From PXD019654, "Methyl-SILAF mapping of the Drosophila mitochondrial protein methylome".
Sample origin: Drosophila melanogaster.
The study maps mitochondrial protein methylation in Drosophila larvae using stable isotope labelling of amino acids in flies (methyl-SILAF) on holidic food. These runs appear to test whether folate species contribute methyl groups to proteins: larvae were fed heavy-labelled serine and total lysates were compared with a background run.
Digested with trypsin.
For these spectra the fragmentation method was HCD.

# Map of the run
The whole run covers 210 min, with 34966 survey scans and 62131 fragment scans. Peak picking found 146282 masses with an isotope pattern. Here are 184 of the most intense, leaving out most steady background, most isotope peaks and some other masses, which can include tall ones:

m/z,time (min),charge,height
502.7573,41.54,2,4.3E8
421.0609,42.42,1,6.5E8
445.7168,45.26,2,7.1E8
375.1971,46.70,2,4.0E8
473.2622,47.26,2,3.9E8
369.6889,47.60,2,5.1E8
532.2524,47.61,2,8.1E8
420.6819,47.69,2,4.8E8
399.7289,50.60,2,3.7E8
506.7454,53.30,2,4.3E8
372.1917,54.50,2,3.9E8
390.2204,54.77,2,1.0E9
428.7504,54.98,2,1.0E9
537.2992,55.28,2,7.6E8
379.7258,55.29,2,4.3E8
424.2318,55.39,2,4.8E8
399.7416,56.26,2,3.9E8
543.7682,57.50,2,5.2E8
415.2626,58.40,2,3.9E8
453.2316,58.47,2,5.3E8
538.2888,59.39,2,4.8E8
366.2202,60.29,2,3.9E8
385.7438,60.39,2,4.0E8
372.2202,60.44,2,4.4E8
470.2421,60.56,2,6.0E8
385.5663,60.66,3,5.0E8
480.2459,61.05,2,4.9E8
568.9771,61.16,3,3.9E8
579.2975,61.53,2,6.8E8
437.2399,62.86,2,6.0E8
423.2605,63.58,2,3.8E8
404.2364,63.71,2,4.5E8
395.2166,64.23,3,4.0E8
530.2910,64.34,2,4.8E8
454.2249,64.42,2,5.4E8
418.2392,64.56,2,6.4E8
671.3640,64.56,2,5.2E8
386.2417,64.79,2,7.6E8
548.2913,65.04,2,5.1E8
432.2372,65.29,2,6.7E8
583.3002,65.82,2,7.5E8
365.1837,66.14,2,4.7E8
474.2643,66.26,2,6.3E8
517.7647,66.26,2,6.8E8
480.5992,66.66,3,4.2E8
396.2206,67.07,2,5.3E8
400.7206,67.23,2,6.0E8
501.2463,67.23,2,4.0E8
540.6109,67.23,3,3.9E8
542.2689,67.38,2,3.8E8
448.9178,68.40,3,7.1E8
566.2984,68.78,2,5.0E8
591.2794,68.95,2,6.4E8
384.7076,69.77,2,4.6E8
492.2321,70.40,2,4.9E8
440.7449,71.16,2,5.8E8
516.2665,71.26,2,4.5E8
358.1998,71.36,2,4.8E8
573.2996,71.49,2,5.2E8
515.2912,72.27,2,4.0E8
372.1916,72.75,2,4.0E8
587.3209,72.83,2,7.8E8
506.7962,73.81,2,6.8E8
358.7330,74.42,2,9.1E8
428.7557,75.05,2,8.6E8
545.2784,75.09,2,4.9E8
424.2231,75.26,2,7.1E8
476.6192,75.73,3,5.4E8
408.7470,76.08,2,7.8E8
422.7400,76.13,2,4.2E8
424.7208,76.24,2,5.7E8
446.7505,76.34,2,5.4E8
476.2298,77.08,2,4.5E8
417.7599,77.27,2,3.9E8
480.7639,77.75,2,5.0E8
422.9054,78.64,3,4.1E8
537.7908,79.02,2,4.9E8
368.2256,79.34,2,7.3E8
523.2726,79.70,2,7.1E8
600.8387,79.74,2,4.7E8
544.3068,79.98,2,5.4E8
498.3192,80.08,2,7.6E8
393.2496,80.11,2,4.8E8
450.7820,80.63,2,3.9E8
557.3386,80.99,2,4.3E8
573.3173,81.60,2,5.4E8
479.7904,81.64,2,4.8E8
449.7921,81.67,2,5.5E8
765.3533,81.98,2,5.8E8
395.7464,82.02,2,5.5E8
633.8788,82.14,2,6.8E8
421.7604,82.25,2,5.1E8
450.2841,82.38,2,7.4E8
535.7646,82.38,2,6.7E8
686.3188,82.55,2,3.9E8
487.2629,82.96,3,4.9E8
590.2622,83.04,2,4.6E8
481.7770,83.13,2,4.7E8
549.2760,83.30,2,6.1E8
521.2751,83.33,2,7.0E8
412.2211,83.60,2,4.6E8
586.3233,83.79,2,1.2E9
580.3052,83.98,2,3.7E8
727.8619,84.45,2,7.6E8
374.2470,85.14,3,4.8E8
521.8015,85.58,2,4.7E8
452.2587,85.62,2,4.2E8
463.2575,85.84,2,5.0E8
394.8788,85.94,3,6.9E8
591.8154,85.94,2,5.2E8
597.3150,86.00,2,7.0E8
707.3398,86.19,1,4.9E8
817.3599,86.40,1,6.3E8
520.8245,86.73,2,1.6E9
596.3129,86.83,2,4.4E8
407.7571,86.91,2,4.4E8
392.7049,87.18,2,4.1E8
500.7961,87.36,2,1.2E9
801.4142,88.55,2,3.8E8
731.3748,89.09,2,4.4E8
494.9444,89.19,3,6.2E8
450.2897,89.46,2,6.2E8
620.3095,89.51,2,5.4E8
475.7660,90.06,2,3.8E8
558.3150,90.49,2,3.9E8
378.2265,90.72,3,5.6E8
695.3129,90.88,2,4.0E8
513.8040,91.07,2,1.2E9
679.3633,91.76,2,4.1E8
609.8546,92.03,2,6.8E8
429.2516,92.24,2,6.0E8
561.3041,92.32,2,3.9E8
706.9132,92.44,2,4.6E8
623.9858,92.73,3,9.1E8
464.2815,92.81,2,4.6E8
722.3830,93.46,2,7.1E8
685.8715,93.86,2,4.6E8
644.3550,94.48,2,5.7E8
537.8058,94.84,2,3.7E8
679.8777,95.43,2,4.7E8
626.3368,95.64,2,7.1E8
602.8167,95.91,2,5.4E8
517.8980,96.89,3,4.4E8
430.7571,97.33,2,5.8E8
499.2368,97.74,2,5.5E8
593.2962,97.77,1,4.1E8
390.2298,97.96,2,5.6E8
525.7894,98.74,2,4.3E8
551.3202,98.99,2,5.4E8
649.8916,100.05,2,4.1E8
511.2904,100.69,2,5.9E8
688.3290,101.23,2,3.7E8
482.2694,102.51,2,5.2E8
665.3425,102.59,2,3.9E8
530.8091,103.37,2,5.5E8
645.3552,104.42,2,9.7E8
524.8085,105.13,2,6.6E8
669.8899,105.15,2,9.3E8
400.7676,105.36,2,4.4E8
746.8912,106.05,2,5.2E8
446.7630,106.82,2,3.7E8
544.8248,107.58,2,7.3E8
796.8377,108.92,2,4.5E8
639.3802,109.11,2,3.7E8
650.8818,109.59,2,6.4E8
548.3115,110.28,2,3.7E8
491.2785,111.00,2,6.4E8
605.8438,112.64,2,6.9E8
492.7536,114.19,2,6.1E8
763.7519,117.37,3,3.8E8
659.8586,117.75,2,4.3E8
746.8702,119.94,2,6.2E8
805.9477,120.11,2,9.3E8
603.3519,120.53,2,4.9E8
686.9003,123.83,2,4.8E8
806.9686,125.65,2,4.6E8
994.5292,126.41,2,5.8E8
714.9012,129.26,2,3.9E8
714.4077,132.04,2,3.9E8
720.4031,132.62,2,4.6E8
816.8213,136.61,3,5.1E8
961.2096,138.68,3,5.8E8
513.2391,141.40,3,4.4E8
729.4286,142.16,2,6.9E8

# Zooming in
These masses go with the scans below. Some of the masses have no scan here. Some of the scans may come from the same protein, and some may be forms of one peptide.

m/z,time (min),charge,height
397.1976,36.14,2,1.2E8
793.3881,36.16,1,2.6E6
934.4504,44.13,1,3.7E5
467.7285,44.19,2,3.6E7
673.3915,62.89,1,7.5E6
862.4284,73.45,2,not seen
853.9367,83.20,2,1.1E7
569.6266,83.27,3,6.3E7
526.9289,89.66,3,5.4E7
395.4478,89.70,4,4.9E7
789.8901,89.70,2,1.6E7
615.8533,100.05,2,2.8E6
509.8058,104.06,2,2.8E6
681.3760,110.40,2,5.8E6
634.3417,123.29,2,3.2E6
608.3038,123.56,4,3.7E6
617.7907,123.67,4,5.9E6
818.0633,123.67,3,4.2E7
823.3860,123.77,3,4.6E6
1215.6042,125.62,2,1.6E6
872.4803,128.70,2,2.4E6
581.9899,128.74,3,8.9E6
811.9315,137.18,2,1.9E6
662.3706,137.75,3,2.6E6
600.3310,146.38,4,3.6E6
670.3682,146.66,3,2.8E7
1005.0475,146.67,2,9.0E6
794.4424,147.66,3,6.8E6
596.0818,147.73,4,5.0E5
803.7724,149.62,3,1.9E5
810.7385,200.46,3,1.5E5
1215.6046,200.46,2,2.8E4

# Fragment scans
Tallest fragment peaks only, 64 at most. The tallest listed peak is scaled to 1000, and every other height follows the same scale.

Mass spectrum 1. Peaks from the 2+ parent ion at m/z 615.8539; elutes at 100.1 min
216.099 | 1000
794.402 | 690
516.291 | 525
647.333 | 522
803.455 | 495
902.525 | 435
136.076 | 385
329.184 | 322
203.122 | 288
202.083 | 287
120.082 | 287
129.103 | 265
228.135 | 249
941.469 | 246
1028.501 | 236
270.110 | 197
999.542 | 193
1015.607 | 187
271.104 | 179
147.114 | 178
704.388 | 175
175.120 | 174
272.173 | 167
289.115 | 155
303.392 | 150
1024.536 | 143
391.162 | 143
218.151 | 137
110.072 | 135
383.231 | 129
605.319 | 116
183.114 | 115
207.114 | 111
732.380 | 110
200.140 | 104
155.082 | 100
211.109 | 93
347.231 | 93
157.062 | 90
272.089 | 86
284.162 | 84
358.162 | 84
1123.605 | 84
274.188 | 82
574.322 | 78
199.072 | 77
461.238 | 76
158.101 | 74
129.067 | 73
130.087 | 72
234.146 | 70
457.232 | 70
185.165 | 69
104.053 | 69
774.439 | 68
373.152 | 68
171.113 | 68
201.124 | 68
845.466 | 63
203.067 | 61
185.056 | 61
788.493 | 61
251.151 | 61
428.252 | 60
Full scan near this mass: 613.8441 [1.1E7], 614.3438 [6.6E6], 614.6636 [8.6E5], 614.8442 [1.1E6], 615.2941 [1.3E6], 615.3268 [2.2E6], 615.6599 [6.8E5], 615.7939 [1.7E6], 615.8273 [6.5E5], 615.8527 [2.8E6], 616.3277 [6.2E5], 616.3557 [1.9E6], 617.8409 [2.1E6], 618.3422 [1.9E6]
Assignment: TNIVVVEELSK (99%)
Peak assignments: 129.103 is y1-H2O, 130.087 is y1-NH3, 147.114 is y1, 199.072 is b2-NH3, 216.099 is b2, 234.146 is y2, 329.184 is b3, 347.231 is y3, 358.162 is int(VEE), 428.252 is b4, 457.232 is int(VVEE), 605.319 is y5, 704.388 is y6, 803.455 is y7, 902.525 is y8, 1015.607 is y9

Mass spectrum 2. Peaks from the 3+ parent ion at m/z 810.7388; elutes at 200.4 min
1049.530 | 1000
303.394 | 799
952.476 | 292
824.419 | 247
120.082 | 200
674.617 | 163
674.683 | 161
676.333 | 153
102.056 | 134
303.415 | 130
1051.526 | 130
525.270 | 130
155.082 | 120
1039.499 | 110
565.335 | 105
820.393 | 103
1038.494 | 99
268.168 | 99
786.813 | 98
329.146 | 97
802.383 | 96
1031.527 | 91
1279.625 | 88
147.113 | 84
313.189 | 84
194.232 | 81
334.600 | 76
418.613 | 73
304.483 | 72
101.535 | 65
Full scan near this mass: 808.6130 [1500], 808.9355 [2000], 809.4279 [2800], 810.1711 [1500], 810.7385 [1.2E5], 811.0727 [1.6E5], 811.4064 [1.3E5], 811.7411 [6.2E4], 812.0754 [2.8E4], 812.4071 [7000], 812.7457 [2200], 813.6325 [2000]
Assignment: LAQEYAGSFALTEPGAGSDAFSLK (90%)
Peak assignments: 102.056 is imm. E, 120.082 is imm. F, 147.113 is y1, 155.082 is int(PG), 313.189 is b3, 329.146 is int(AQE), 525.270 is y11^2+, 565.335 is y5, 676.333 is b6, 802.383 is b8-H2O, 820.393 is b8, 824.419 is y8, 952.476 is y10, 1031.527 is y11-H2O, 1038.494 is b10, 1039.499 is b10 isotope, 1049.530 is y11, 1279.625 is y13

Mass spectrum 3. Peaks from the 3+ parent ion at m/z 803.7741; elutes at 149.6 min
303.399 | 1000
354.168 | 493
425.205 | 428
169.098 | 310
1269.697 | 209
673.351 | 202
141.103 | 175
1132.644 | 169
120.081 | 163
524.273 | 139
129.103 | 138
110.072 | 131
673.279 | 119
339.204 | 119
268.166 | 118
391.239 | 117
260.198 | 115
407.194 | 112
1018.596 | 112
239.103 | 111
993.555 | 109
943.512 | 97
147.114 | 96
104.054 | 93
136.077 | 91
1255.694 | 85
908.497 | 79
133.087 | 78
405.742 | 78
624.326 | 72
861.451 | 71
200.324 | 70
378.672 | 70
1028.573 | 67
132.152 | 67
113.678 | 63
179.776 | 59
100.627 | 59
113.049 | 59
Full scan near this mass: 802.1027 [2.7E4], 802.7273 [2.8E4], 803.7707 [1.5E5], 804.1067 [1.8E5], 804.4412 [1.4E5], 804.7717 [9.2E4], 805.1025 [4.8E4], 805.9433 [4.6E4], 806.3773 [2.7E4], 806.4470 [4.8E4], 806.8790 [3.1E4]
Assignment: (fo)-IDPAVAAFVDIHNTLVNSLMIK (40%)
Peak assignments: 104.054 is imm. M, 110.072 is imm. H, 120.081 is imm. F, 129.103 is y1-H2O, 141.103 is int(PA-CO), 147.114 is y1, 169.098 is int(PA), 239.103 is b2-H2O, 260.198 is y2, 268.166 is int(PAV), 339.204 is int(PAVA), 354.168 is b3, 391.239 is y3, 407.194 is b4-H2O, 425.205 is b4, 524.273 is b5, 943.512 is y17^2+, 1018.596 is y9, 1028.573 is y19^2+, 1132.644 is y10, 1269.697 is y11

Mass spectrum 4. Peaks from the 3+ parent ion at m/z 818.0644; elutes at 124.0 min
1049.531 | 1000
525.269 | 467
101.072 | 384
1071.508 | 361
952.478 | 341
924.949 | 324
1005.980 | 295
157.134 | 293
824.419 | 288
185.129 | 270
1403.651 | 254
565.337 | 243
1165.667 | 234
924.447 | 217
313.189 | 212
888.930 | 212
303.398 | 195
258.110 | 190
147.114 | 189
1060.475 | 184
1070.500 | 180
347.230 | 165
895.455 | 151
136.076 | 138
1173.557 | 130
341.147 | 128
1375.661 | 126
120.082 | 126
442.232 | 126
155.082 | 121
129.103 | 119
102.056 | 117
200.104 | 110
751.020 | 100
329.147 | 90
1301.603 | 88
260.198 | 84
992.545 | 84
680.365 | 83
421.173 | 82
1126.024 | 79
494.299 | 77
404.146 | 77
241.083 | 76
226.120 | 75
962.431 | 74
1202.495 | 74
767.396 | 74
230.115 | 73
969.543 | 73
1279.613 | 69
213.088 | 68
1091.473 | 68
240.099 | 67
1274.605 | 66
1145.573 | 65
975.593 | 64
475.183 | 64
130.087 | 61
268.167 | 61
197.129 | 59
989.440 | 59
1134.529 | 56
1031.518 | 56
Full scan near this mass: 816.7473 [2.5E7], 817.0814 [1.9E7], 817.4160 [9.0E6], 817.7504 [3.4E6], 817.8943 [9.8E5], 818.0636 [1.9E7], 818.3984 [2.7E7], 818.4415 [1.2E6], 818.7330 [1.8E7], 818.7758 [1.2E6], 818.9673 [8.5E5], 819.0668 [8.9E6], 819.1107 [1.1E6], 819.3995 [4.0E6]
Assignment: no reliable match

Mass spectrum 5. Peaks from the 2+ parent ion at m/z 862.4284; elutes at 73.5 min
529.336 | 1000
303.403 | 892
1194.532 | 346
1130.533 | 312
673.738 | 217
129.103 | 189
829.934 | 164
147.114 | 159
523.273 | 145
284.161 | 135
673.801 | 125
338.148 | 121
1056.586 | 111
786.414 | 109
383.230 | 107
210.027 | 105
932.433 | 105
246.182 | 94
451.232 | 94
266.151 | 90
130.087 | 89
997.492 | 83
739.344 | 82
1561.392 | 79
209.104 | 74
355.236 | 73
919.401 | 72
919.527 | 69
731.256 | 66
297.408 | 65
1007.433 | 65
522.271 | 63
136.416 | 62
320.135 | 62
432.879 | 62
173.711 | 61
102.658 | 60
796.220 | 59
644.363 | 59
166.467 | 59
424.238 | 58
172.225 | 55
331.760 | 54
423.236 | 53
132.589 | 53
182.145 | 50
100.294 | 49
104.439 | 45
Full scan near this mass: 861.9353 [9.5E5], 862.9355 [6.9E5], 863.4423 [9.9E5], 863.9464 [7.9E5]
Assignment: KM(ox)DFEHKFDPSVVK with an M+1 precursor (90%)
Peak assignments: 129.103 is y1-H2O, 130.087 is y1-NH3, 147.114 is y1, 246.182 is y2, 266.151 is int(PSV-H2O), 284.161 is int(PSV), 383.230 is int(PSVV), 529.336 is y5, 644.363 is y6, 739.344 is b12^2+, 829.934 is precursor-CH4SO^2+, 919.527 is y8, 932.433 is b7, 1056.586 is y9, 1130.533 is b9-CH4SO, 1194.532 is b9

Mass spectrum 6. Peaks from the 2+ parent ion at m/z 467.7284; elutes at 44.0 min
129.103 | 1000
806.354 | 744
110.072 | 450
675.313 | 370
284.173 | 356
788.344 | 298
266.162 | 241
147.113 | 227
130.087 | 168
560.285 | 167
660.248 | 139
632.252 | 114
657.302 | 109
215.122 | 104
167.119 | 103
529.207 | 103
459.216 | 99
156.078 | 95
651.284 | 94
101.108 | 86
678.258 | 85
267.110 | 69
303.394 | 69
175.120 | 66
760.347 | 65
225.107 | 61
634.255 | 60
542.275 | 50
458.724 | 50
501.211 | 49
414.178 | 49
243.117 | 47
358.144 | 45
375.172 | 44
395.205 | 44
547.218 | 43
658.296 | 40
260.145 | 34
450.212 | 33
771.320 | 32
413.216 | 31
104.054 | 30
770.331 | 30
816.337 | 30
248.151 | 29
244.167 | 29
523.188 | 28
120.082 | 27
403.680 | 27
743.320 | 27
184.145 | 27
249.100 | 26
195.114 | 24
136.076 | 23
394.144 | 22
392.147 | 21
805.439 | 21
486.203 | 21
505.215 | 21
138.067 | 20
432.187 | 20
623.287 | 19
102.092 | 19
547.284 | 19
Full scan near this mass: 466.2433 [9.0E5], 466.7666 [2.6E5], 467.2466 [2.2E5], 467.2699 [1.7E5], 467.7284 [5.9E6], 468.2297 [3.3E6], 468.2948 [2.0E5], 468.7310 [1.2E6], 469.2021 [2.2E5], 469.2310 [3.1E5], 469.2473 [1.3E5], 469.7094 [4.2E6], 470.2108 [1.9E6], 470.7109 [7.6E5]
Assignment: KMDFEHK (99%)
Peak assignments: 101.108 is a1, 104.054 is imm. M, 110.072 is imm. H, 120.082 is imm. F, 129.103 is y1-H2O, 130.087 is y1-NH3, 147.113 is y1, 243.117 is b2-NH3, 249.100 is int(EH-H2O), 260.145 is b2, 266.162 is y2-H2O, 267.110 is int(EH), 284.173 is y2, 358.144 is b3-NH3, 375.172 is b3, 392.147 is int(DFE), 394.144 is int(MDF), 395.205 is y3-H2O, 403.680 is y6^2+, 413.216 is y3, 414.178 is int(FEH), 458.724 is precursor-H2O^2+, 459.216 is precursor-NH3^2+, 505.215 is b4-NH3, 523.188 is int(MDFE), 529.207 is int(DFEH), 542.275 is y4-H2O, 560.285 is y4, 623.287 is a5, 634.255 is b5-NH3, 651.284 is b5, 657.302 is y5-H2O, 675.313 is y5, 760.347 is a6, 770.331 is b6-H2O, 771.320 is b6-NH3, 788.344 is b6, 806.354 is y6

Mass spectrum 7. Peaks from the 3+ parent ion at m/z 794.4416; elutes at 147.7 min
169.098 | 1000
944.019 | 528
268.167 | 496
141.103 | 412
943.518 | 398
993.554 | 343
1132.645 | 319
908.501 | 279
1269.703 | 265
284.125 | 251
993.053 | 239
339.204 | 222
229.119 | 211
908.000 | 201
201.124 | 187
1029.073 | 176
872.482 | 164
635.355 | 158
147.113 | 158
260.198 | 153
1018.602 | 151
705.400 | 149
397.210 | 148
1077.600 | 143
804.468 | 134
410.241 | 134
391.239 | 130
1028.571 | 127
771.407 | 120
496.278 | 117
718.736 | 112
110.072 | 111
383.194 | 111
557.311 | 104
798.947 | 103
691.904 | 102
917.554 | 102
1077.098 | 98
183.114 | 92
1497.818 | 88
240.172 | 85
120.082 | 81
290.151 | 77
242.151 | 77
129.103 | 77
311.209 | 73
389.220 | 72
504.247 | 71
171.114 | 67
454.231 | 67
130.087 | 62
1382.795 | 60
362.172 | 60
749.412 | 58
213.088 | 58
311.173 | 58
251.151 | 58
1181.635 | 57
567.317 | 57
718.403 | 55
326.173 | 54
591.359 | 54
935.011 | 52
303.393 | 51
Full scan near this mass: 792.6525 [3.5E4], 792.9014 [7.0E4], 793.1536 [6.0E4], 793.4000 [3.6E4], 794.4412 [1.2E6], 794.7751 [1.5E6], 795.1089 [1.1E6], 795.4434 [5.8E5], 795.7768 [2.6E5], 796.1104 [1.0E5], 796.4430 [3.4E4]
Assignment: IDPAVAAFVDIHNTLVNSLMIK (99%)
Peak assignments: 110.072 is imm. H, 120.082 is imm. F, 129.103 is y1-H2O, 130.087 is y1-NH3, 141.103 is int(PA-CO), 147.113 is y1, 169.098 is int(PA), 171.114 is int(AV), 201.124 is a2, 213.088 is int(DP), 229.119 is b2, 242.151 is int(AVA), 251.151 is int(IH), 260.198 is y2, 268.167 is int(PAV), 284.125 is int(DPA), 290.151 is int(AAF), 326.173 is b3, 339.204 is int(PAVA), 362.172 is int(FVD), 383.194 is int(DPAV), 389.220 is int(VAAF), 391.239 is y3, 397.210 is b4, 410.241 is int(PAVAA), 496.278 is b5, 557.311 is int(PAVAAF), 567.317 is b6, 591.359 is y5, 635.355 is y11^2+, 691.904 is y12^2+, 705.400 is y6, 718.403 is y20^3+, 718.736 is y20^3+ isotope, 749.412 is y13^2+, 798.947 is y14^2+, 804.468 is y7, 872.482 is y15^2+, 908.000 is y16^2+, 908.501 is y16^2+ isotope, 917.554 is y8, 935.011 is y17-NH3^2+, 943.518 is y17^2+, 944.019 is y17^2+ isotope, 993.053 is y18^2+, 993.554 is y18^2+ isotope, 1018.602 is y9, 1028.571 is y19^2+, 1029.073 is y19^2+ isotope, 1077.098 is y20^2+, 1077.600 is y20^2+ isotope, 1132.645 is y10, 1269.703 is y11, 1382.795 is y12, 1497.818 is y13

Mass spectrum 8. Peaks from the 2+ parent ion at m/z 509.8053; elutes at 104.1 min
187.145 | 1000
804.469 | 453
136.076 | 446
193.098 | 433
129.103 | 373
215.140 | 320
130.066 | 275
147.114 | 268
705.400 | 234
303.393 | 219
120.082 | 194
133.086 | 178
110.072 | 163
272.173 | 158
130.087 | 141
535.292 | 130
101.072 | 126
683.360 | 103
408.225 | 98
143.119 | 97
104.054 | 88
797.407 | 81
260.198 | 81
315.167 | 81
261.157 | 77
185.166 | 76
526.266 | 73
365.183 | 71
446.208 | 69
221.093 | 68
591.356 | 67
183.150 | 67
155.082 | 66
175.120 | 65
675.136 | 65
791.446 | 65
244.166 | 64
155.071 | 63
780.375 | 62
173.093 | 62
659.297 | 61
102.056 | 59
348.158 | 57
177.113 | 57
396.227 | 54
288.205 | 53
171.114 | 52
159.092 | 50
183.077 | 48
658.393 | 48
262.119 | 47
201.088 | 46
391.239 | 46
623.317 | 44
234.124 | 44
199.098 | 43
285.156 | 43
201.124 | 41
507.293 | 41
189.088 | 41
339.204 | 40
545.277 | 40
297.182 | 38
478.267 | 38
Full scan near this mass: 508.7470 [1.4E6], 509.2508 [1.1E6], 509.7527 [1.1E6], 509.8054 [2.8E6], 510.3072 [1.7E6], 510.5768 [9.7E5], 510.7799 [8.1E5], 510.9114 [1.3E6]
Relative to scan 7, the neutral mass is about 1362.71 Da lighter. Recurring here: scan 7's y1, y2, y3, y5, y6 and y7.
Assignment: TLVNSLMIK (99%)
Peak assignments: 104.054 is imm. M, 129.103 is y1-H2O, 130.087 is y1-NH3, 147.114 is y1, 187.145 is a2, 215.140 is b2, 260.198 is y2, 315.167 is int(NSL), 391.239 is y3, 446.208 is int(NSLM), 591.356 is y5, 705.400 is y6, 804.469 is y7

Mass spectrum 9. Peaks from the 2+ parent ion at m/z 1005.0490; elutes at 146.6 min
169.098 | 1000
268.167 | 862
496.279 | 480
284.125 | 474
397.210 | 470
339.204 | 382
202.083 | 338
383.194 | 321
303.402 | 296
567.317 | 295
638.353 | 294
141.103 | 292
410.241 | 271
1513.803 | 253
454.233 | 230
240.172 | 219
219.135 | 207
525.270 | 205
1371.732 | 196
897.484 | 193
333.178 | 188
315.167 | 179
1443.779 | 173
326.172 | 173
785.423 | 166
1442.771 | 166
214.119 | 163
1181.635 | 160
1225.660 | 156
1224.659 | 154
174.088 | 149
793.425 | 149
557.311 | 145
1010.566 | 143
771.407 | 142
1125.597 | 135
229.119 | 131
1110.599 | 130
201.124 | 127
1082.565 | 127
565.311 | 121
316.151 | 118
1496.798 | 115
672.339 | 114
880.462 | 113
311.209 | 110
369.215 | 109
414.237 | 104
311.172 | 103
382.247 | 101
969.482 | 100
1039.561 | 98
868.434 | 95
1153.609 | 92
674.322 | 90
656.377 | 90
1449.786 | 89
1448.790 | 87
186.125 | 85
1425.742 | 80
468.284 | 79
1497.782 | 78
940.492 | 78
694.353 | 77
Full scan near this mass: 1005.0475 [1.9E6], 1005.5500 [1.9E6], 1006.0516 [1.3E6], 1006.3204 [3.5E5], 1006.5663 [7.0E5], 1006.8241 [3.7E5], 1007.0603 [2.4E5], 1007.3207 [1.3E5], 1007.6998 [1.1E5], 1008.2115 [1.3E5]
Compared with scan 7, the neutral mass is about 372.22 Da lighter. Recurring here: scan 7's b2, b3, b4, b5 and b6. Shifted by that mass: scan 7's y5 to 219.135 (y2 here), y6 to 333.178 (y3 here), y11 to 897.484 (y8 here), y12 to 1010.566 (y9 here), y13 to 1125.597 (y10 here).
Assignment: IDPAVAAFVDIHNTLVNSL (99%)
Peak assignments: 201.124 is a2, 219.135 is y2, 229.119 is b2, 268.167 is int(PAV), 284.125 is int(DPA), 315.167 is y3-H2O, 316.151 is y3-NH3, 326.172 is b3, 333.178 is y3, 339.204 is int(PAVA), 369.215 is a4, 383.194 is int(DPAV), 397.210 is b4, 410.241 is int(PAVAA), 414.237 is y4-H2O, 468.284 is a5, 496.279 is b5, 557.311 is int(PAVAAF), 567.317 is b6, 638.353 is b7, 785.423 is b8, 880.462 is y8-NH3, 897.484 is y8, 1010.566 is y9, 1125.597 is y10, 1224.659 is y11, 1225.660 is y11 isotope, 1371.732 is y12, 1425.742 is y13-NH3, 1442.771 is y13, 1443.779 is y13 isotope, 1513.803 is y14

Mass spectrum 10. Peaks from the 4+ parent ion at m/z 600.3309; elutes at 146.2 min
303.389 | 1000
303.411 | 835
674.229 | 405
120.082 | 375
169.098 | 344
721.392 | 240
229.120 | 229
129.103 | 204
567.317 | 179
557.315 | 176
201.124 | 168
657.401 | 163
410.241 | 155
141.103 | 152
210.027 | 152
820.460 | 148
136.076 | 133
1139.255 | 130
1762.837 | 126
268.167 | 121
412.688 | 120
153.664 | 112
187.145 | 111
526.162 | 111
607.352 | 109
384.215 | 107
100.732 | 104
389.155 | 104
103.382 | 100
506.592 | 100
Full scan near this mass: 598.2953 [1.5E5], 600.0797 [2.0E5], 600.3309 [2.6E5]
Assignment: IDPAVAAFVDIHNTLVNSLM(ox)IK with an M+1 precursor (60%)
Peak assignments: 120.082 is imm. F, 129.103 is y1-H2O, 201.124 is a2, 229.120 is b2, 268.167 is int(PAV), 410.241 is int(PAVAA), 557.315 is int(PAVAAF), 567.317 is b6, 607.352 is y5, 657.401 is y6-CH4SO, 721.392 is y6, 820.460 is y7

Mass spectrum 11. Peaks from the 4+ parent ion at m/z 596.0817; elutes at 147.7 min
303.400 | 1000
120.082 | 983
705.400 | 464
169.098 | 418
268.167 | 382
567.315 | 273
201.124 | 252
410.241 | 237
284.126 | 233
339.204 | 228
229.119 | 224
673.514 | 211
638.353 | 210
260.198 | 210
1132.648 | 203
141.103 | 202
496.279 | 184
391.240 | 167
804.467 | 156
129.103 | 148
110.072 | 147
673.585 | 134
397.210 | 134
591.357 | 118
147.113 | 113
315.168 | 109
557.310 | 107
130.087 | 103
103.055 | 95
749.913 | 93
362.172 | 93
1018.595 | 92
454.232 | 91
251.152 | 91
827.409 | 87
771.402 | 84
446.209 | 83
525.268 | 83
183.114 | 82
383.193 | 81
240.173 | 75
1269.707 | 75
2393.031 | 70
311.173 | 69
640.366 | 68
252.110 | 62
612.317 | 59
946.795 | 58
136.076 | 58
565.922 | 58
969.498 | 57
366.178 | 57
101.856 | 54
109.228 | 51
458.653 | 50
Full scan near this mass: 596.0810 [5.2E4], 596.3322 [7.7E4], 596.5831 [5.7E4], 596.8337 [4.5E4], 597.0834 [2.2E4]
The same neutral mass as scan 7, at another charge and at about the same time. Shared peaks include scan 7's y2, y3, y5, y6, y7, y9, y10 and y11.
Assignment: IDPAVAAFVDIHNTLVNSLMIK (99%)
Peak assignments: 110.072 is imm. H, 120.082 is imm. F, 129.103 is y1-H2O, 130.087 is y1-NH3, 141.103 is int(PA-CO), 147.113 is y1, 169.098 is int(PA), 201.124 is a2, 229.119 is b2, 251.152 is int(IH), 252.110 is int(HN), 260.198 is y2, 268.167 is int(PAV), 284.126 is int(DPA), 315.168 is int(NSL), 339.204 is int(PAVA), 362.172 is int(FVD), 366.178 is int(DIH), 383.193 is int(DPAV), 391.240 is y3, 397.210 is b4, 410.241 is int(PAVAA), 446.209 is int(NSLM), 496.279 is b5, 557.310 is int(PAVAAF), 567.315 is b6, 591.357 is y5, 638.353 is b7, 705.400 is y6, 804.467 is y7, 1018.595 is y9, 1132.648 is y10, 1269.707 is y11

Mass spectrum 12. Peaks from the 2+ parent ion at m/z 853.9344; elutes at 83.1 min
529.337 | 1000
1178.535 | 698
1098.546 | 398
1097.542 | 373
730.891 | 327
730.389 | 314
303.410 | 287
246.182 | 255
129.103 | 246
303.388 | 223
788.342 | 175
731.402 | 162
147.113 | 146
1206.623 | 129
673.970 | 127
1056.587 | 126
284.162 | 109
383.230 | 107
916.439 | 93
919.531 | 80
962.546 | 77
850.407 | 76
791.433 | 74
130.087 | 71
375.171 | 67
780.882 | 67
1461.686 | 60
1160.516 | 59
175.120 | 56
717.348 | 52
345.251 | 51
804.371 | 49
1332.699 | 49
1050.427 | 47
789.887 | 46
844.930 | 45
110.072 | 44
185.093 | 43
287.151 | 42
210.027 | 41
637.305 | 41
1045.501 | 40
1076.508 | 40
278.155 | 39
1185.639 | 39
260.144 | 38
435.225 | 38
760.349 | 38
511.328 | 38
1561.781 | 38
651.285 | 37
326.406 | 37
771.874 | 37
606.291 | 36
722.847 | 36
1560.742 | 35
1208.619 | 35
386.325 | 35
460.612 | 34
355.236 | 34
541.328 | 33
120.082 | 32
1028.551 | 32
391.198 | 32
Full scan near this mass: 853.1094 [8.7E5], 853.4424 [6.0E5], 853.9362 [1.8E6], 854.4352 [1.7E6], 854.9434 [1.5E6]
Against scan 6, this peptide measures about 772.41 Da heavier. The peaks in common include that scan's b2, b3, b5, b6 and y1. Moved by the same mass, divided by the ion's charge: that scan's y2 to 1056.587 (y9 here), y3 to 1185.639 (y10 here), y4 to 1332.699 (y11 here), y6^2+ to 789.887 (y13^2+ here).
Assignment: KMDFEHKFDPSVVK (99%)
Peak assignments: 110.072 is imm. H, 120.082 is imm. F, 129.103 is y1-H2O, 130.087 is y1-NH3, 147.113 is y1, 185.093 is int(PS), 246.182 is y2, 260.144 is b2, 284.162 is int(PSV), 345.251 is y3, 375.171 is b3, 383.230 is int(PSVV), 391.198 is int(KFD), 511.328 is y5-H2O, 529.337 is y5, 651.285 is b5, 760.349 is a6, 771.874 is b13-H2O^2+, 780.882 is b13^2+, 788.342 is b6, 789.887 is y13^2+, 791.433 is y7, 844.930 is precursor-H2O^2+, 916.439 is b7, 919.531 is y8, 1045.501 is b8-H2O, 1056.587 is y9, 1160.516 is b9-H2O, 1178.535 is b9, 1185.639 is y10, 1332.699 is y11, 1461.686 is b12

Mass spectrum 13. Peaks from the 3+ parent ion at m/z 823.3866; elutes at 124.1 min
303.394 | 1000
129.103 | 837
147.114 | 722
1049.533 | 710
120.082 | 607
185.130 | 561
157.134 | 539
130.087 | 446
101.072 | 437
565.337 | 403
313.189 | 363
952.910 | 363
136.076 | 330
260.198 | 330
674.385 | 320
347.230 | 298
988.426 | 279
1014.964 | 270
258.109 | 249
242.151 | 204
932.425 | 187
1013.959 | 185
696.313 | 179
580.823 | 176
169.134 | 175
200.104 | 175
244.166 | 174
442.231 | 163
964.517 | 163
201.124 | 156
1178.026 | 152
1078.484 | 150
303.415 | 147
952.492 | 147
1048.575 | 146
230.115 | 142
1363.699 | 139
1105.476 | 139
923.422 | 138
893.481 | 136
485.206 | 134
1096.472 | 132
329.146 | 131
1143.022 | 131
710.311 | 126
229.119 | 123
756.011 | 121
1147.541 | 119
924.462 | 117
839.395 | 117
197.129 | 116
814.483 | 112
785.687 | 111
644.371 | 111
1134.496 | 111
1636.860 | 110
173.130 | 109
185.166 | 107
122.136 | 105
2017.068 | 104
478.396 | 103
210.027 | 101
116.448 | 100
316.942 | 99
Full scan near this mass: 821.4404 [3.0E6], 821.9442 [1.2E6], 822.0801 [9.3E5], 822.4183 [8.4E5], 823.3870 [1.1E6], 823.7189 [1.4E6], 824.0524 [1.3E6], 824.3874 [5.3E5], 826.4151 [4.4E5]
Assignment: LAQEYAGSFALTEPGAGSDAFSLK and a calcium ion in place of two protons (+37.947 Da), position not fixed by the fragments (40%)
Peak assignments: 101.072 is imm. Q, 120.082 is imm. F, 129.103 is y1-H2O, 130.087 is y1-NH3, 136.076 is imm. Y, 147.114 is y1, 157.134 is a2, 173.130 is int(SL-CO), 185.130 is b2, 200.104 is int(AQ), 201.124 is int(SL), 230.115 is int(QE-CO), 258.109 is int(QE), 260.198 is y2, 313.189 is b3, 329.146 is int(AQE), 347.230 is y3, 442.231 is b4, 565.337 is y5, 785.687 is y23^3+, 923.422 is y19-H2O^2+, 932.425 is y19^2+, 1013.959 is y20^2+, 1049.533 is y11, 1078.484 is y21^2+, 1178.026 is y23^2+

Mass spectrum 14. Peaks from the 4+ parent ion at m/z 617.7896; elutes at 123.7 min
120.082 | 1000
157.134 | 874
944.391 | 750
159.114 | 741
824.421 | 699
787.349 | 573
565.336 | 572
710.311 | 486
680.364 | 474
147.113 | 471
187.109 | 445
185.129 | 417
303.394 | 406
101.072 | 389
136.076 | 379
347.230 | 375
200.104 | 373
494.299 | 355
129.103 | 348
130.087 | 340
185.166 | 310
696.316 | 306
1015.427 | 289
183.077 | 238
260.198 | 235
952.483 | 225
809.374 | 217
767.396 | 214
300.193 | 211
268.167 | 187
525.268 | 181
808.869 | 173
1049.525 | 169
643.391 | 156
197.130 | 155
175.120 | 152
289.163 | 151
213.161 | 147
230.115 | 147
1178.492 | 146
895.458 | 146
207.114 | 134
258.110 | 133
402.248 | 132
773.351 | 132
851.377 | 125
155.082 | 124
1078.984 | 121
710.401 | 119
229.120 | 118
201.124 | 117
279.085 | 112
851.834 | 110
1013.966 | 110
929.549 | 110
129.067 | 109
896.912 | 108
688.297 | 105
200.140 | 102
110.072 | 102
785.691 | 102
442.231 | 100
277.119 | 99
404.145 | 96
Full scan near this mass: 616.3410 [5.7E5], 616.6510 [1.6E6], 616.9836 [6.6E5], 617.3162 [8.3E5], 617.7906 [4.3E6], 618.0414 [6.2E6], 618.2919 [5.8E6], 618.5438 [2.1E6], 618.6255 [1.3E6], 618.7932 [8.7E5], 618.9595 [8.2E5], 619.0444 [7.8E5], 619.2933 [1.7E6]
Against scan 2, this peptide measures about 37.93 Da heavier. Shared peaks include scan 2's y1, y5, y8, y10, y11 and y11^2+.
Assignment: LAQEYAGSFALTEPGAGSDAFSLK + a calcium ion in place of two protons (+37.947 Da) (site open) (90%)
Peak assignments: 101.072 is imm. Q, 120.082 is imm. F, 129.067 is int(AG), 129.103 is y1-H2O, 130.087 is y1-NH3, 136.076 is imm. Y, 147.113 is y1, 155.082 is int(PG), 157.134 is a2, 185.129 is b2, 200.104 is int(AQ), 201.124 is int(SL), 230.115 is int(QE-CO), 258.110 is int(QE), 260.198 is y2, 347.230 is y3, 442.231 is b4, 494.299 is y4, 525.268 is y11^2+, 565.336 is y5, 680.364 is y6, 767.396 is y7, 824.421 is y8, 895.458 is y9, 896.912 is y18^2+, 952.483 is y10, 1013.966 is y20^2+, 1049.525 is y11

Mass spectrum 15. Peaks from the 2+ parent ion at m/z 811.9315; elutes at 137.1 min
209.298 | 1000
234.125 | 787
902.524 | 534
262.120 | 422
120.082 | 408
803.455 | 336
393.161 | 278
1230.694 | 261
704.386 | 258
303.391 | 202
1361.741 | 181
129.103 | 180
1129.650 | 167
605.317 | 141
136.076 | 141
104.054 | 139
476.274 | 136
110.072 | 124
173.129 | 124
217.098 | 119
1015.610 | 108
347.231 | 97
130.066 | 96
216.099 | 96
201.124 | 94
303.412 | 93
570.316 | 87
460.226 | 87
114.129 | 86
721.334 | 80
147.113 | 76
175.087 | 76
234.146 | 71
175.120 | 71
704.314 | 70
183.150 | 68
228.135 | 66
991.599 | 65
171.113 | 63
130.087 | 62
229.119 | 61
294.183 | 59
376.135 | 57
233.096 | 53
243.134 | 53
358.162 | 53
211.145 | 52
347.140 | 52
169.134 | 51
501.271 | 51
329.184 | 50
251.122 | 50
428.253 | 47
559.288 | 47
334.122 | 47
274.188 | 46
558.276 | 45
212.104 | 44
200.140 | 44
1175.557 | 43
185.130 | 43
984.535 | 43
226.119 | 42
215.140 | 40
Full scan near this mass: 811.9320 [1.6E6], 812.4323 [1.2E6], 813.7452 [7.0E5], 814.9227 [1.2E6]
Compared with scan 1, this peptide measures about 392.16 Da heavier. Recurring here: that scan's y1, y2, y3, y5, y6, y7, y8 and y9. Moved by the same mass: scan 1's b3 to 721.334 (b6 here).
Assignment: NFMTNIVVVEELSK (99%)
Peak assignments: 104.054 is imm. M, 120.082 is imm. F, 129.103 is y1-H2O, 130.087 is y1-NH3, 147.113 is y1, 173.129 is int(LS-CO), 200.140 is int(NI-CO), 201.124 is int(LS), 215.140 is int(EL-CO), 216.099 is int(TN), 228.135 is int(NI), 229.119 is int(VE), 233.096 is int(MT), 234.125 is a2, 234.146 is y2, 243.134 is int(EL), 262.120 is b2, 329.184 is int(TNI), 347.140 is int(MTN), 347.231 is y3, 358.162 is int(VEE), 376.135 is b3-NH3, 393.161 is b3, 428.253 is int(TNIV), 460.226 is int(MTNI), 476.274 is y4, 605.317 is y5, 704.314 is b6-NH3, 704.386 is y6, 721.334 is b6, 803.455 is y7, 902.524 is y8, 1015.610 is y9, 1129.650 is y10, 1230.694 is y11, 1361.741 is y12

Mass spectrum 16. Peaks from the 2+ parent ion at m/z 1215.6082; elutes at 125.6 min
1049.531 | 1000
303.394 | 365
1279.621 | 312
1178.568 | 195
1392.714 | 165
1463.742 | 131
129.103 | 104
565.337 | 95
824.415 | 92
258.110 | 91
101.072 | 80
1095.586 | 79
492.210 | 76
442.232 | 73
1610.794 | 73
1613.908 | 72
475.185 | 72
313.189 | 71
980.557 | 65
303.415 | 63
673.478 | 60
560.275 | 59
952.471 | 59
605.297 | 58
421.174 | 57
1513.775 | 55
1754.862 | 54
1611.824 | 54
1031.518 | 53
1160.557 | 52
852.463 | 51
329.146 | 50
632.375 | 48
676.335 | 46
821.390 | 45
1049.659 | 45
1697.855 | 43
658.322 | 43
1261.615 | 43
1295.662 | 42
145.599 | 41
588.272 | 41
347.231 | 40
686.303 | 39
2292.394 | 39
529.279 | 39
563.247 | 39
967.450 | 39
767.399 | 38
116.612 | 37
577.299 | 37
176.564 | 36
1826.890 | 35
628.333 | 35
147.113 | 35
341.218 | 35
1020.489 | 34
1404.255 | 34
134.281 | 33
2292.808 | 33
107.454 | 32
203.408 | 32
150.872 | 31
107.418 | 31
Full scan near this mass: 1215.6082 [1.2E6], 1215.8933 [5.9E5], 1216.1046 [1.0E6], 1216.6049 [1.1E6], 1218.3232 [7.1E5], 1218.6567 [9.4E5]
Same neutral mass as scan 2, in a different charge state, but 75 min earlier. Recurring here: that scan's b3, b6, y1, y5, y8, y10, y11 and y13.
Assignment: LAQEYAGSFALTEPGAGSDAFSLK (90%)
Peak assignments: 101.072 is imm. Q, 129.103 is y1-H2O, 147.113 is y1, 258.110 is int(QE), 313.189 is b3, 329.146 is int(AQE), 347.231 is y3, 421.174 is int(QEY), 442.232 is b4, 492.210 is int(AQEY), 565.337 is y5, 577.299 is a5, 588.272 is b5-NH3, 605.297 is b5, 658.322 is b6-H2O, 676.335 is b6, 767.399 is y7, 824.415 is y8, 952.471 is y10, 967.450 is b9, 1020.489 is b10-H2O, 1031.518 is y11-H2O, 1049.531 is y11, 1160.557 is y12-H2O, 1178.568 is y12, 1261.615 is y13-H2O, 1279.621 is y13, 1392.714 is y14, 1463.742 is y15, 1610.794 is y16, 1697.855 is y17, 1754.862 is y18

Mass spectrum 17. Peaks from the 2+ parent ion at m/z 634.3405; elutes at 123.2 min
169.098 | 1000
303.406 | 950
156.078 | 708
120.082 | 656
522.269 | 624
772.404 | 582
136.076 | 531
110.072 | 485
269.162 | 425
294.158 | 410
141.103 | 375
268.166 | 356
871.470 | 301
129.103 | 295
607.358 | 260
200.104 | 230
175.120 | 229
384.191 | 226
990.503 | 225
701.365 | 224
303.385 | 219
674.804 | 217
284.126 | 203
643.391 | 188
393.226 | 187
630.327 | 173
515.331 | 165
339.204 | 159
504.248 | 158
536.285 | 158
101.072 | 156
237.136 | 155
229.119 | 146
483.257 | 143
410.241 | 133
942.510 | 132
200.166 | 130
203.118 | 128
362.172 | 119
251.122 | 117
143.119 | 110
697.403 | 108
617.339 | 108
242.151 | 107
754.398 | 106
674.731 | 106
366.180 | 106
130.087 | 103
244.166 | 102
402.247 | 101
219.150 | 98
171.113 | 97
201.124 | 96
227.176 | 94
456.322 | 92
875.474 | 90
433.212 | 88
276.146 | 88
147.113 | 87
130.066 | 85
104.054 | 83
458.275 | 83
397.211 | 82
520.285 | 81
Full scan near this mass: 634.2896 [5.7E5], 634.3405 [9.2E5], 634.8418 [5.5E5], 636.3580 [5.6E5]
Against scan 9, the neutral mass is about 741.42 Da lighter. Shared peaks include scan 9's b2 and b4. Moved by the same mass: that scan's y10 to 384.191 (y3 here), y12 to 630.327 (y5 here), y13 to 701.365 (y6 here), y14 to 772.404 (y7 here).
Assignment: IDPAVAAFVDIH (99%)
Peak assignments: 110.072 is imm. H, 120.082 is imm. F, 156.078 is y1, 201.124 is a2, 229.119 is b2, 242.151 is int(AVA), 268.166 is int(PAV), 269.162 is y2, 284.126 is int(DPA), 339.204 is int(PAVA), 362.172 is int(FVD), 366.180 is y3-H2O, 384.191 is y3, 397.211 is b4, 410.241 is int(PAVAA), 433.212 is int(AFVD), 483.257 is y4, 520.285 is y10^2+, 630.327 is y5, 701.365 is y6, 754.398 is y7-H2O, 772.404 is y7, 871.470 is y8, 942.510 is y9

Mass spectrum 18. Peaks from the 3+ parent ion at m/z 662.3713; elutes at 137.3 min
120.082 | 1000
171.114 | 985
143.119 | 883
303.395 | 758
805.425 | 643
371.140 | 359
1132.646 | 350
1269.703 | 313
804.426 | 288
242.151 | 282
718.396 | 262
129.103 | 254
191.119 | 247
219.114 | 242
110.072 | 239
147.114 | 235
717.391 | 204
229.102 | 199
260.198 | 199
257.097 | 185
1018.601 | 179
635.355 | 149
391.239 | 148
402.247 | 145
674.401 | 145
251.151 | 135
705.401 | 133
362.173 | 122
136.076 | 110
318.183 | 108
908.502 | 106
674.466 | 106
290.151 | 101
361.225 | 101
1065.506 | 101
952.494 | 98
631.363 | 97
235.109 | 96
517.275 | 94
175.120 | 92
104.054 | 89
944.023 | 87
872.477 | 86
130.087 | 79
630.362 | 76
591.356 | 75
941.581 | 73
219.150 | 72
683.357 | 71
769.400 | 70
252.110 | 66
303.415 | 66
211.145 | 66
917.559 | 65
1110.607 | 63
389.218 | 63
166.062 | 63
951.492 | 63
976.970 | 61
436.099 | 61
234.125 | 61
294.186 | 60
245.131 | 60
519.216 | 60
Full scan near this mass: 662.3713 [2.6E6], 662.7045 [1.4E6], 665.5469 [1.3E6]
Against scan 11, this peptide measures about 396.21 Da lighter. Recurring here: scan 11's y1, y2, y3, y5, y6, y9, y10 and y11. Shifted by that mass: scan 11's b6 to 171.114 (b2 here), b7 to 242.151 (b3 here).
Assignment: VAAFVDIHNTLVNSLMIK (99%)
Peak assignments: 104.054 is imm. M, 110.072 is imm. H, 120.082 is imm. F, 129.103 is y1-H2O, 130.087 is y1-NH3, 143.119 is a2, 147.114 is y1, 171.114 is b2, 191.119 is int(AF-CO), 219.114 is int(AF), 242.151 is b3, 245.131 is int(LM), 251.151 is int(IH), 252.110 is int(HN), 260.198 is y2, 290.151 is int(AAF), 318.183 is int(AFV), 361.225 is a4, 362.173 is int(FVD), 389.218 is b4, 391.239 is y3, 591.356 is y5, 635.355 is y11^2+, 705.401 is y6, 872.477 is y15^2+, 917.559 is y8, 1018.601 is y9, 1132.646 is y10, 1269.703 is y11

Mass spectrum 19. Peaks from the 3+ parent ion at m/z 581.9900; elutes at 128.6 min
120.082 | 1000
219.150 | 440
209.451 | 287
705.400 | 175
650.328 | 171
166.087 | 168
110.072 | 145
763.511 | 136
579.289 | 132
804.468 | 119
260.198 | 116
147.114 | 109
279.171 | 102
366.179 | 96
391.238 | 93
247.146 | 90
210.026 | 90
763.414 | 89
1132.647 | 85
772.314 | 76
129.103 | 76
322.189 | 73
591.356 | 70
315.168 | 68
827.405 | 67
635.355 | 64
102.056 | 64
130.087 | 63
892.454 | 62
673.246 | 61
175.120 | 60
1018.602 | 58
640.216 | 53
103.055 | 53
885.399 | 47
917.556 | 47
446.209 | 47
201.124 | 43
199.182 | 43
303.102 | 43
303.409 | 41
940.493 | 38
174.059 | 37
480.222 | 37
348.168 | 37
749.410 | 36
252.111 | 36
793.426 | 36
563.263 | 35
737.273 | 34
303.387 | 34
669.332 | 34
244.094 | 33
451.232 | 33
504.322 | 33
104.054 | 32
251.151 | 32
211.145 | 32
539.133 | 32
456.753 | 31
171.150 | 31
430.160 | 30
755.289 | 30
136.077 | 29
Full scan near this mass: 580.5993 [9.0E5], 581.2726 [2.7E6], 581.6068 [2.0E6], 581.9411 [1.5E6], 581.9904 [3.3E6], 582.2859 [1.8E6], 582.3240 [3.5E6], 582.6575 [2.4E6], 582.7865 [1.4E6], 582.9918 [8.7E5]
Against scan 18, this peptide measures about 241.14 Da lighter. Shared peaks include scan 18's y2, y3, y5, y6, y8, y9, y10 and y11^2+.
Assignment: FVDIHNTLVNSLMIK (99%)
Peak assignments: 104.054 is imm. M, 110.072 is imm. H, 120.082 is imm. F, 129.103 is y1-H2O, 130.087 is y1-NH3, 147.114 is y1, 201.124 is int(SL), 219.150 is a2, 247.146 is b2, 251.151 is int(IH), 252.111 is int(HN), 260.198 is y2, 315.168 is int(NSL), 366.179 is int(DIH), 391.238 is y3, 446.209 is int(NSLM), 480.222 is int(DIHN), 504.322 is y4, 591.356 is y5, 635.355 is y11^2+, 705.400 is y6, 749.410 is y13^2+, 804.468 is y7, 827.405 is b7, 917.556 is y8, 940.493 is b8, 1018.602 is y9, 1132.647 is y10

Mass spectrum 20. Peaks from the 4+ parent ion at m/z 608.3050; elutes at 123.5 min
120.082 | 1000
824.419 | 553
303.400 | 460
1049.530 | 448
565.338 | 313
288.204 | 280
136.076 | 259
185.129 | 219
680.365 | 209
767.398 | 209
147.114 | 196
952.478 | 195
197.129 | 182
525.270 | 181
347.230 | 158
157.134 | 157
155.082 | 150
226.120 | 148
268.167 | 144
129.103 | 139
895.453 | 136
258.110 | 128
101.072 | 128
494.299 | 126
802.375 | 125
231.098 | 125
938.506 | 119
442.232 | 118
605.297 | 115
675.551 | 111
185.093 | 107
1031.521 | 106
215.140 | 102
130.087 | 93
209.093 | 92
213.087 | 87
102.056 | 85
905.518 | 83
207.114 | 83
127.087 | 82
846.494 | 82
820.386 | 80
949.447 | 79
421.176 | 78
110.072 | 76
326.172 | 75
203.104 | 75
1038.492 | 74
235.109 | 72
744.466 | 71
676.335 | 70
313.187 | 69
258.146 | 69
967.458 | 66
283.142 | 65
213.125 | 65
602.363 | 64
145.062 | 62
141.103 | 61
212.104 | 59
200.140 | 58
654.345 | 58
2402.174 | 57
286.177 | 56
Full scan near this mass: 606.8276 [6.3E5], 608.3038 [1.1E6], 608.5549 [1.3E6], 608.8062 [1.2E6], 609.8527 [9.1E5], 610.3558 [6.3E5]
Same neutral mass as scan 2, at another charge, but 77 min earlier. Shared peaks include that scan's b8, b10, y1, y5, y8, y10, y11 and y11^2+.
Assignment: LAQEYAGSFALTEPGAGSDAFSLK (99%)
Peak assignments: 101.072 is imm. Q, 102.056 is imm. E, 120.082 is imm. F, 127.087 is int(PG-CO), 129.103 is y1-H2O, 130.087 is y1-NH3, 136.076 is imm. Y, 145.062 is int(GS), 147.114 is y1, 155.082 is int(PG), 157.134 is a2, 185.129 is b2, 197.129 is int(LT-H2O), 203.104 is int(TE-CO), 207.114 is int(YA-CO), 213.087 is int(TE-H2O), 215.140 is int(LT), 226.120 is int(PGA), 231.098 is int(TE), 235.109 is int(YA), 258.110 is int(QE), 268.167 is int(ALT-H2O), 283.142 is int(PGAG), 286.177 is int(ALT), 313.187 is b3, 347.230 is y3, 421.176 is int(QEY), 442.232 is b4, 494.299 is y4, 525.270 is y11^2+, 565.338 is y5, 605.297 is b5, 676.335 is b6, 680.365 is y6, 767.398 is y7, 802.375 is b8-H2O, 820.386 is b8, 824.419 is y8, 895.453 is y9, 949.447 is b9-H2O, 952.478 is y10, 967.458 is b9, 1031.521 is y11-H2O, 1038.492 is b10, 1049.530 is y11

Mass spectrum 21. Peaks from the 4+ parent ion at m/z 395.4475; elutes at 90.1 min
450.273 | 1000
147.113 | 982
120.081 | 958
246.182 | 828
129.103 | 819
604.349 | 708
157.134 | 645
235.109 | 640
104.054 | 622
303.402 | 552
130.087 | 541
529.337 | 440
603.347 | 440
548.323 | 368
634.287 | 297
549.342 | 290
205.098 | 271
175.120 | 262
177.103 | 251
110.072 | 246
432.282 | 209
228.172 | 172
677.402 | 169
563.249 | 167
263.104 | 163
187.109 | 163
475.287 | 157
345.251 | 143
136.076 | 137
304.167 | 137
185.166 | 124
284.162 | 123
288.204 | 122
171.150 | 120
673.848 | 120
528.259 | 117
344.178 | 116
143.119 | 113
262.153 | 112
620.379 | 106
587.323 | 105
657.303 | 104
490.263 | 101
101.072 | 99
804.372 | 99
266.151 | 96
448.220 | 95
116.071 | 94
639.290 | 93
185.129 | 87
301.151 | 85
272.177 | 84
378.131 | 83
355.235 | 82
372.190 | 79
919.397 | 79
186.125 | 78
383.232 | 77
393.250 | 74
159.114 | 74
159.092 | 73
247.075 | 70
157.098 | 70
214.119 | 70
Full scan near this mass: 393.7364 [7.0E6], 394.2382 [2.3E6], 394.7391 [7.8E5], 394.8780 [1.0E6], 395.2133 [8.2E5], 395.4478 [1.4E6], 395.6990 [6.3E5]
Relative to scan 12, this peptide measures about 128.09 Da lighter. The peaks in common include that scan's y1, y2, y3 and y5. Shifted by that mass: scan 12's b3 to 247.075 (b2 here).
Assignment: MDFEHKFDPSVVK (99%)
Peak assignments: 104.054 is imm. M, 110.072 is imm. H, 120.081 is imm. F, 129.103 is y1-H2O, 130.087 is y1-NH3, 147.113 is y1, 228.172 is y2-H2O, 246.182 is y2, 247.075 is b2, 266.151 is int(PSV-H2O), 284.162 is int(PSV), 345.251 is y3, 383.232 is int(PSVV), 432.282 is y4, 528.259 is int(HKFD), 529.337 is y5

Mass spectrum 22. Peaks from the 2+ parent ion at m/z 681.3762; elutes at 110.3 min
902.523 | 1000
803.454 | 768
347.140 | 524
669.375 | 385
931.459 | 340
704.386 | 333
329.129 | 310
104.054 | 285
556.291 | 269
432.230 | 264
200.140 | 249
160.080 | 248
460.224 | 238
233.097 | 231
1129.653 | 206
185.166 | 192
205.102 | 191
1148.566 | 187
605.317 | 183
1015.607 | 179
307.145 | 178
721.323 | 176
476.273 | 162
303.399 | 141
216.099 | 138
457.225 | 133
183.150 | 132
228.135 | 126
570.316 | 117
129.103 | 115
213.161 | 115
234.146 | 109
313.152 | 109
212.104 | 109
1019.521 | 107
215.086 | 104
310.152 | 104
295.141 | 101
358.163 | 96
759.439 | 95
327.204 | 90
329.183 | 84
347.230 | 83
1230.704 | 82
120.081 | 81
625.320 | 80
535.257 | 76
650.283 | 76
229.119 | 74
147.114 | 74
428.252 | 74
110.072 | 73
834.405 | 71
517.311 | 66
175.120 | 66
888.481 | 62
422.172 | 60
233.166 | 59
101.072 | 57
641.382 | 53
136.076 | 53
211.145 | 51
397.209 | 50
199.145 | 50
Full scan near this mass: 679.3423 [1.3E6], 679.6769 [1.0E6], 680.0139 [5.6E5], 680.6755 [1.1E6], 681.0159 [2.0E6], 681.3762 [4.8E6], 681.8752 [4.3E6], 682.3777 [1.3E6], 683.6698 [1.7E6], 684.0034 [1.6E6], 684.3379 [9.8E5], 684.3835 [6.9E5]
Relative to scan 1, the neutral mass is about 131.04 Da heavier. The peaks in common include scan 1's y1, y2, y3, y5, y6, y7, y8 and y9. Moved by the same mass: scan 1's b2 to 347.140 (b3 here), b3 to 460.224 (b4 here).
Assignment: MTNIVVVEELSK (99%)
Peak assignments: 104.054 is imm. M, 129.103 is y1-H2O, 147.114 is y1, 185.166 is int(IV-CO), 199.145 is int(VV), 200.140 is int(NI-CO), 205.102 is a2, 213.161 is int(IV), 215.086 is b2-H2O, 216.099 is int(TN), 228.135 is int(NI), 229.119 is int(VE), 233.097 is b2, 234.146 is y2, 327.204 is int(NIV), 329.129 is b3-H2O, 329.183 is int(TNI), 347.140 is b3, 347.230 is y3, 358.163 is int(VEE), 428.252 is int(TNIV), 432.230 is a4, 460.224 is b4, 476.273 is y4, 605.317 is y5, 704.386 is y6, 803.454 is y7, 902.523 is y8, 1015.607 is y9, 1129.653 is y10, 1230.704 is y11

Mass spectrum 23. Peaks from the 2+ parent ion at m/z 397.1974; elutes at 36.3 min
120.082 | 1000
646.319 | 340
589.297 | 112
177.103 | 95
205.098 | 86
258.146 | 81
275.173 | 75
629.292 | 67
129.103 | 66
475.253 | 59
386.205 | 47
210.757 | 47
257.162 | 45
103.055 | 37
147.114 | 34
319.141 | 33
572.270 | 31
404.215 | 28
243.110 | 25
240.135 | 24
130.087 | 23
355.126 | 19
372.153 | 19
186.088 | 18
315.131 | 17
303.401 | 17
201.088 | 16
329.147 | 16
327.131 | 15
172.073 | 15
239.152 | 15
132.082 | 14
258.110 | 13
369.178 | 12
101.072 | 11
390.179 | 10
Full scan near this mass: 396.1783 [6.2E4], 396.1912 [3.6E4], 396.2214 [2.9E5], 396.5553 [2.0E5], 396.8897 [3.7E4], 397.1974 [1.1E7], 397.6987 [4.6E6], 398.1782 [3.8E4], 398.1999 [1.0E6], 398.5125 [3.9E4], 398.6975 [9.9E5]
Assignment: FGNAEQK (99%)
Peak assignments: 101.072 is imm. Q, 120.082 is imm. F, 129.103 is y1-H2O, 130.087 is y1-NH3, 147.114 is y1, 172.073 is int(GN), 177.103 is a2, 186.088 is int(NA), 201.088 is int(AE), 205.098 is b2, 243.110 is int(GNA), 257.162 is y2-H2O, 258.110 is int(EQ), 258.146 is y2-NH3, 275.173 is y2, 315.131 is int(NAE), 319.141 is b3, 329.147 is int(AEQ), 372.153 is int(GNAE), 386.205 is y3-H2O, 390.179 is b4, 404.215 is y3, 475.253 is y4, 572.270 is y5-NH3, 589.297 is y5, 629.292 is y6-NH3, 646.319 is y6

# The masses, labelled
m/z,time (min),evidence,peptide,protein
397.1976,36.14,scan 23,FGNAEQK,"Short/branched chain specific acyl-CoA dehydrogenase, mitochondrial (Q9VVU1)"
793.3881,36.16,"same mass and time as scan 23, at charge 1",FGNAEQK,"Short/branched chain specific acyl-CoA dehydrogenase, mitochondrial (Q9VVU1)"
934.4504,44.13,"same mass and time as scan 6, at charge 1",KMDFEHK,"Short/branched chain specific acyl-CoA dehydrogenase, mitochondrial (Q9VVU1)"
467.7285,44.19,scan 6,KMDFEHK,"Short/branched chain specific acyl-CoA dehydrogenase, mitochondrial (Q9VVU1)"
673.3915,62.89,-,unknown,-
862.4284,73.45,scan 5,KM(ox)DFEHKFDPSVVK with an M+1 precursor,"Short/branched chain specific acyl-CoA dehydrogenase, mitochondrial (Q9VVU1)"
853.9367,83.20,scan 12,KMDFEHKFDPSVVK,"Short/branched chain specific acyl-CoA dehydrogenase, mitochondrial (Q9VVU1)"
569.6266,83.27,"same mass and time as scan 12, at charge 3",KMDFEHKFDPSVVK,"Short/branched chain specific acyl-CoA dehydrogenase, mitochondrial (Q9VVU1)"
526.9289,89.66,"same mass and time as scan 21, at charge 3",MDFEHKFDPSVVK,"Short/branched chain specific acyl-CoA dehydrogenase, mitochondrial (Q9VVU1)"
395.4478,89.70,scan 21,MDFEHKFDPSVVK,"Short/branched chain specific acyl-CoA dehydrogenase, mitochondrial (Q9VVU1)"
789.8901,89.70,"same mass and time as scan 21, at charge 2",MDFEHKFDPSVVK,"Short/branched chain specific acyl-CoA dehydrogenase, mitochondrial (Q9VVU1)"
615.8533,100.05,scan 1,TNIVVVEELSK,"Short/branched chain specific acyl-CoA dehydrogenase, mitochondrial (Q9VVU1)"
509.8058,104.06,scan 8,TLVNSLMIK,"Short/branched chain specific acyl-CoA dehydrogenase, mitochondrial (Q9VVU1)"
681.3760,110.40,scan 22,MTNIVVVEELSK,"Short/branched chain specific acyl-CoA dehydrogenase, mitochondrial (Q9VVU1)"
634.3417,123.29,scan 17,IDPAVAAFVDIH,"Short/branched chain specific acyl-CoA dehydrogenase, mitochondrial (Q9VVU1)"
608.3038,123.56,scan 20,LAQEYAGSFALTEPGAGSDAFSLK,"Short/branched chain specific acyl-CoA dehydrogenase, mitochondrial (Q9VVU1)"
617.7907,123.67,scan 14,LAQEYAGSFALTEPGAGSDAFSLK with a calcium ion in place of two protons (+37.947 Da) (unlocalised),"Short/branched chain specific acyl-CoA dehydrogenase, mitochondrial (Q9VVU1)"
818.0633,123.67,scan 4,unknown,-
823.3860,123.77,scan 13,"LAQEYAGSFALTEPGAGSDAFSLK plus a calcium ion in place of two protons (+37.947 Da), site not determined (only a guess)","Short/branched chain specific acyl-CoA dehydrogenase, mitochondrial (Q9VVU1), if the peptide is right"
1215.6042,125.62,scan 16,LAQEYAGSFALTEPGAGSDAFSLK,"Short/branched chain specific acyl-CoA dehydrogenase, mitochondrial (Q9VVU1)"
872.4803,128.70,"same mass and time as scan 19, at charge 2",FVDIHNTLVNSLMIK,"Short/branched chain specific acyl-CoA dehydrogenase, mitochondrial (Q9VVU1)"
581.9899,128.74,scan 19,FVDIHNTLVNSLMIK,"Short/branched chain specific acyl-CoA dehydrogenase, mitochondrial (Q9VVU1)"
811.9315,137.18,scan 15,NFMTNIVVVEELSK,"Short/branched chain specific acyl-CoA dehydrogenase, mitochondrial (Q9VVU1)"
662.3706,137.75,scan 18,VAAFVDIHNTLVNSLMIK,"Short/branched chain specific acyl-CoA dehydrogenase, mitochondrial (Q9VVU1)"
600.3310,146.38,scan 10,IDPAVAAFVDIHNTLVNSLM(ox)IK with an M+1 precursor (uncertain),"Short/branched chain specific acyl-CoA dehydrogenase, mitochondrial (Q9VVU1), if the peptide is right"
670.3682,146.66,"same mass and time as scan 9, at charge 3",IDPAVAAFVDIHNTLVNSL,"Short/branched chain specific acyl-CoA dehydrogenase, mitochondrial (Q9VVU1)"
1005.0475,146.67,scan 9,IDPAVAAFVDIHNTLVNSL,"Short/branched chain specific acyl-CoA dehydrogenase, mitochondrial (Q9VVU1)"
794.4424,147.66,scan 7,IDPAVAAFVDIHNTLVNSLMIK,"Short/branched chain specific acyl-CoA dehydrogenase, mitochondrial (Q9VVU1)"
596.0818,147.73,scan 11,IDPAVAAFVDIHNTLVNSLMIK,"Short/branched chain specific acyl-CoA dehydrogenase, mitochondrial (Q9VVU1)"
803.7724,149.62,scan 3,(fo)-IDPAVAAFVDIHNTLVNSLMIK (only a guess),"Short/branched chain specific acyl-CoA dehydrogenase, mitochondrial (Q9VVU1), if the peptide is right"
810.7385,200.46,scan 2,LAQEYAGSFALTEPGAGSDAFSLK,"Short/branched chain specific acyl-CoA dehydrogenase, mitochondrial (Q9VVU1)"
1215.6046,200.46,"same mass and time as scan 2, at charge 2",LAQEYAGSFALTEPGAGSDAFSLK,"Short/branched chain specific acyl-CoA dehydrogenase, mitochondrial (Q9VVU1)"

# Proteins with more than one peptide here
- Scans 1, 2, 5, 6, 7, 8, 9, 11, 12, 14, 15, 16, 17, 18, 19, 20, 21, 22 and 23: 14 peptides of Short/branched chain specific acyl-CoA dehydrogenase, mitochondrial (GH07925p, Q9VVU1). These scans cover residues 62-75, 97-139 and 146-169 of its 414 residues. Scans 3, 10 and 13 may belong here too.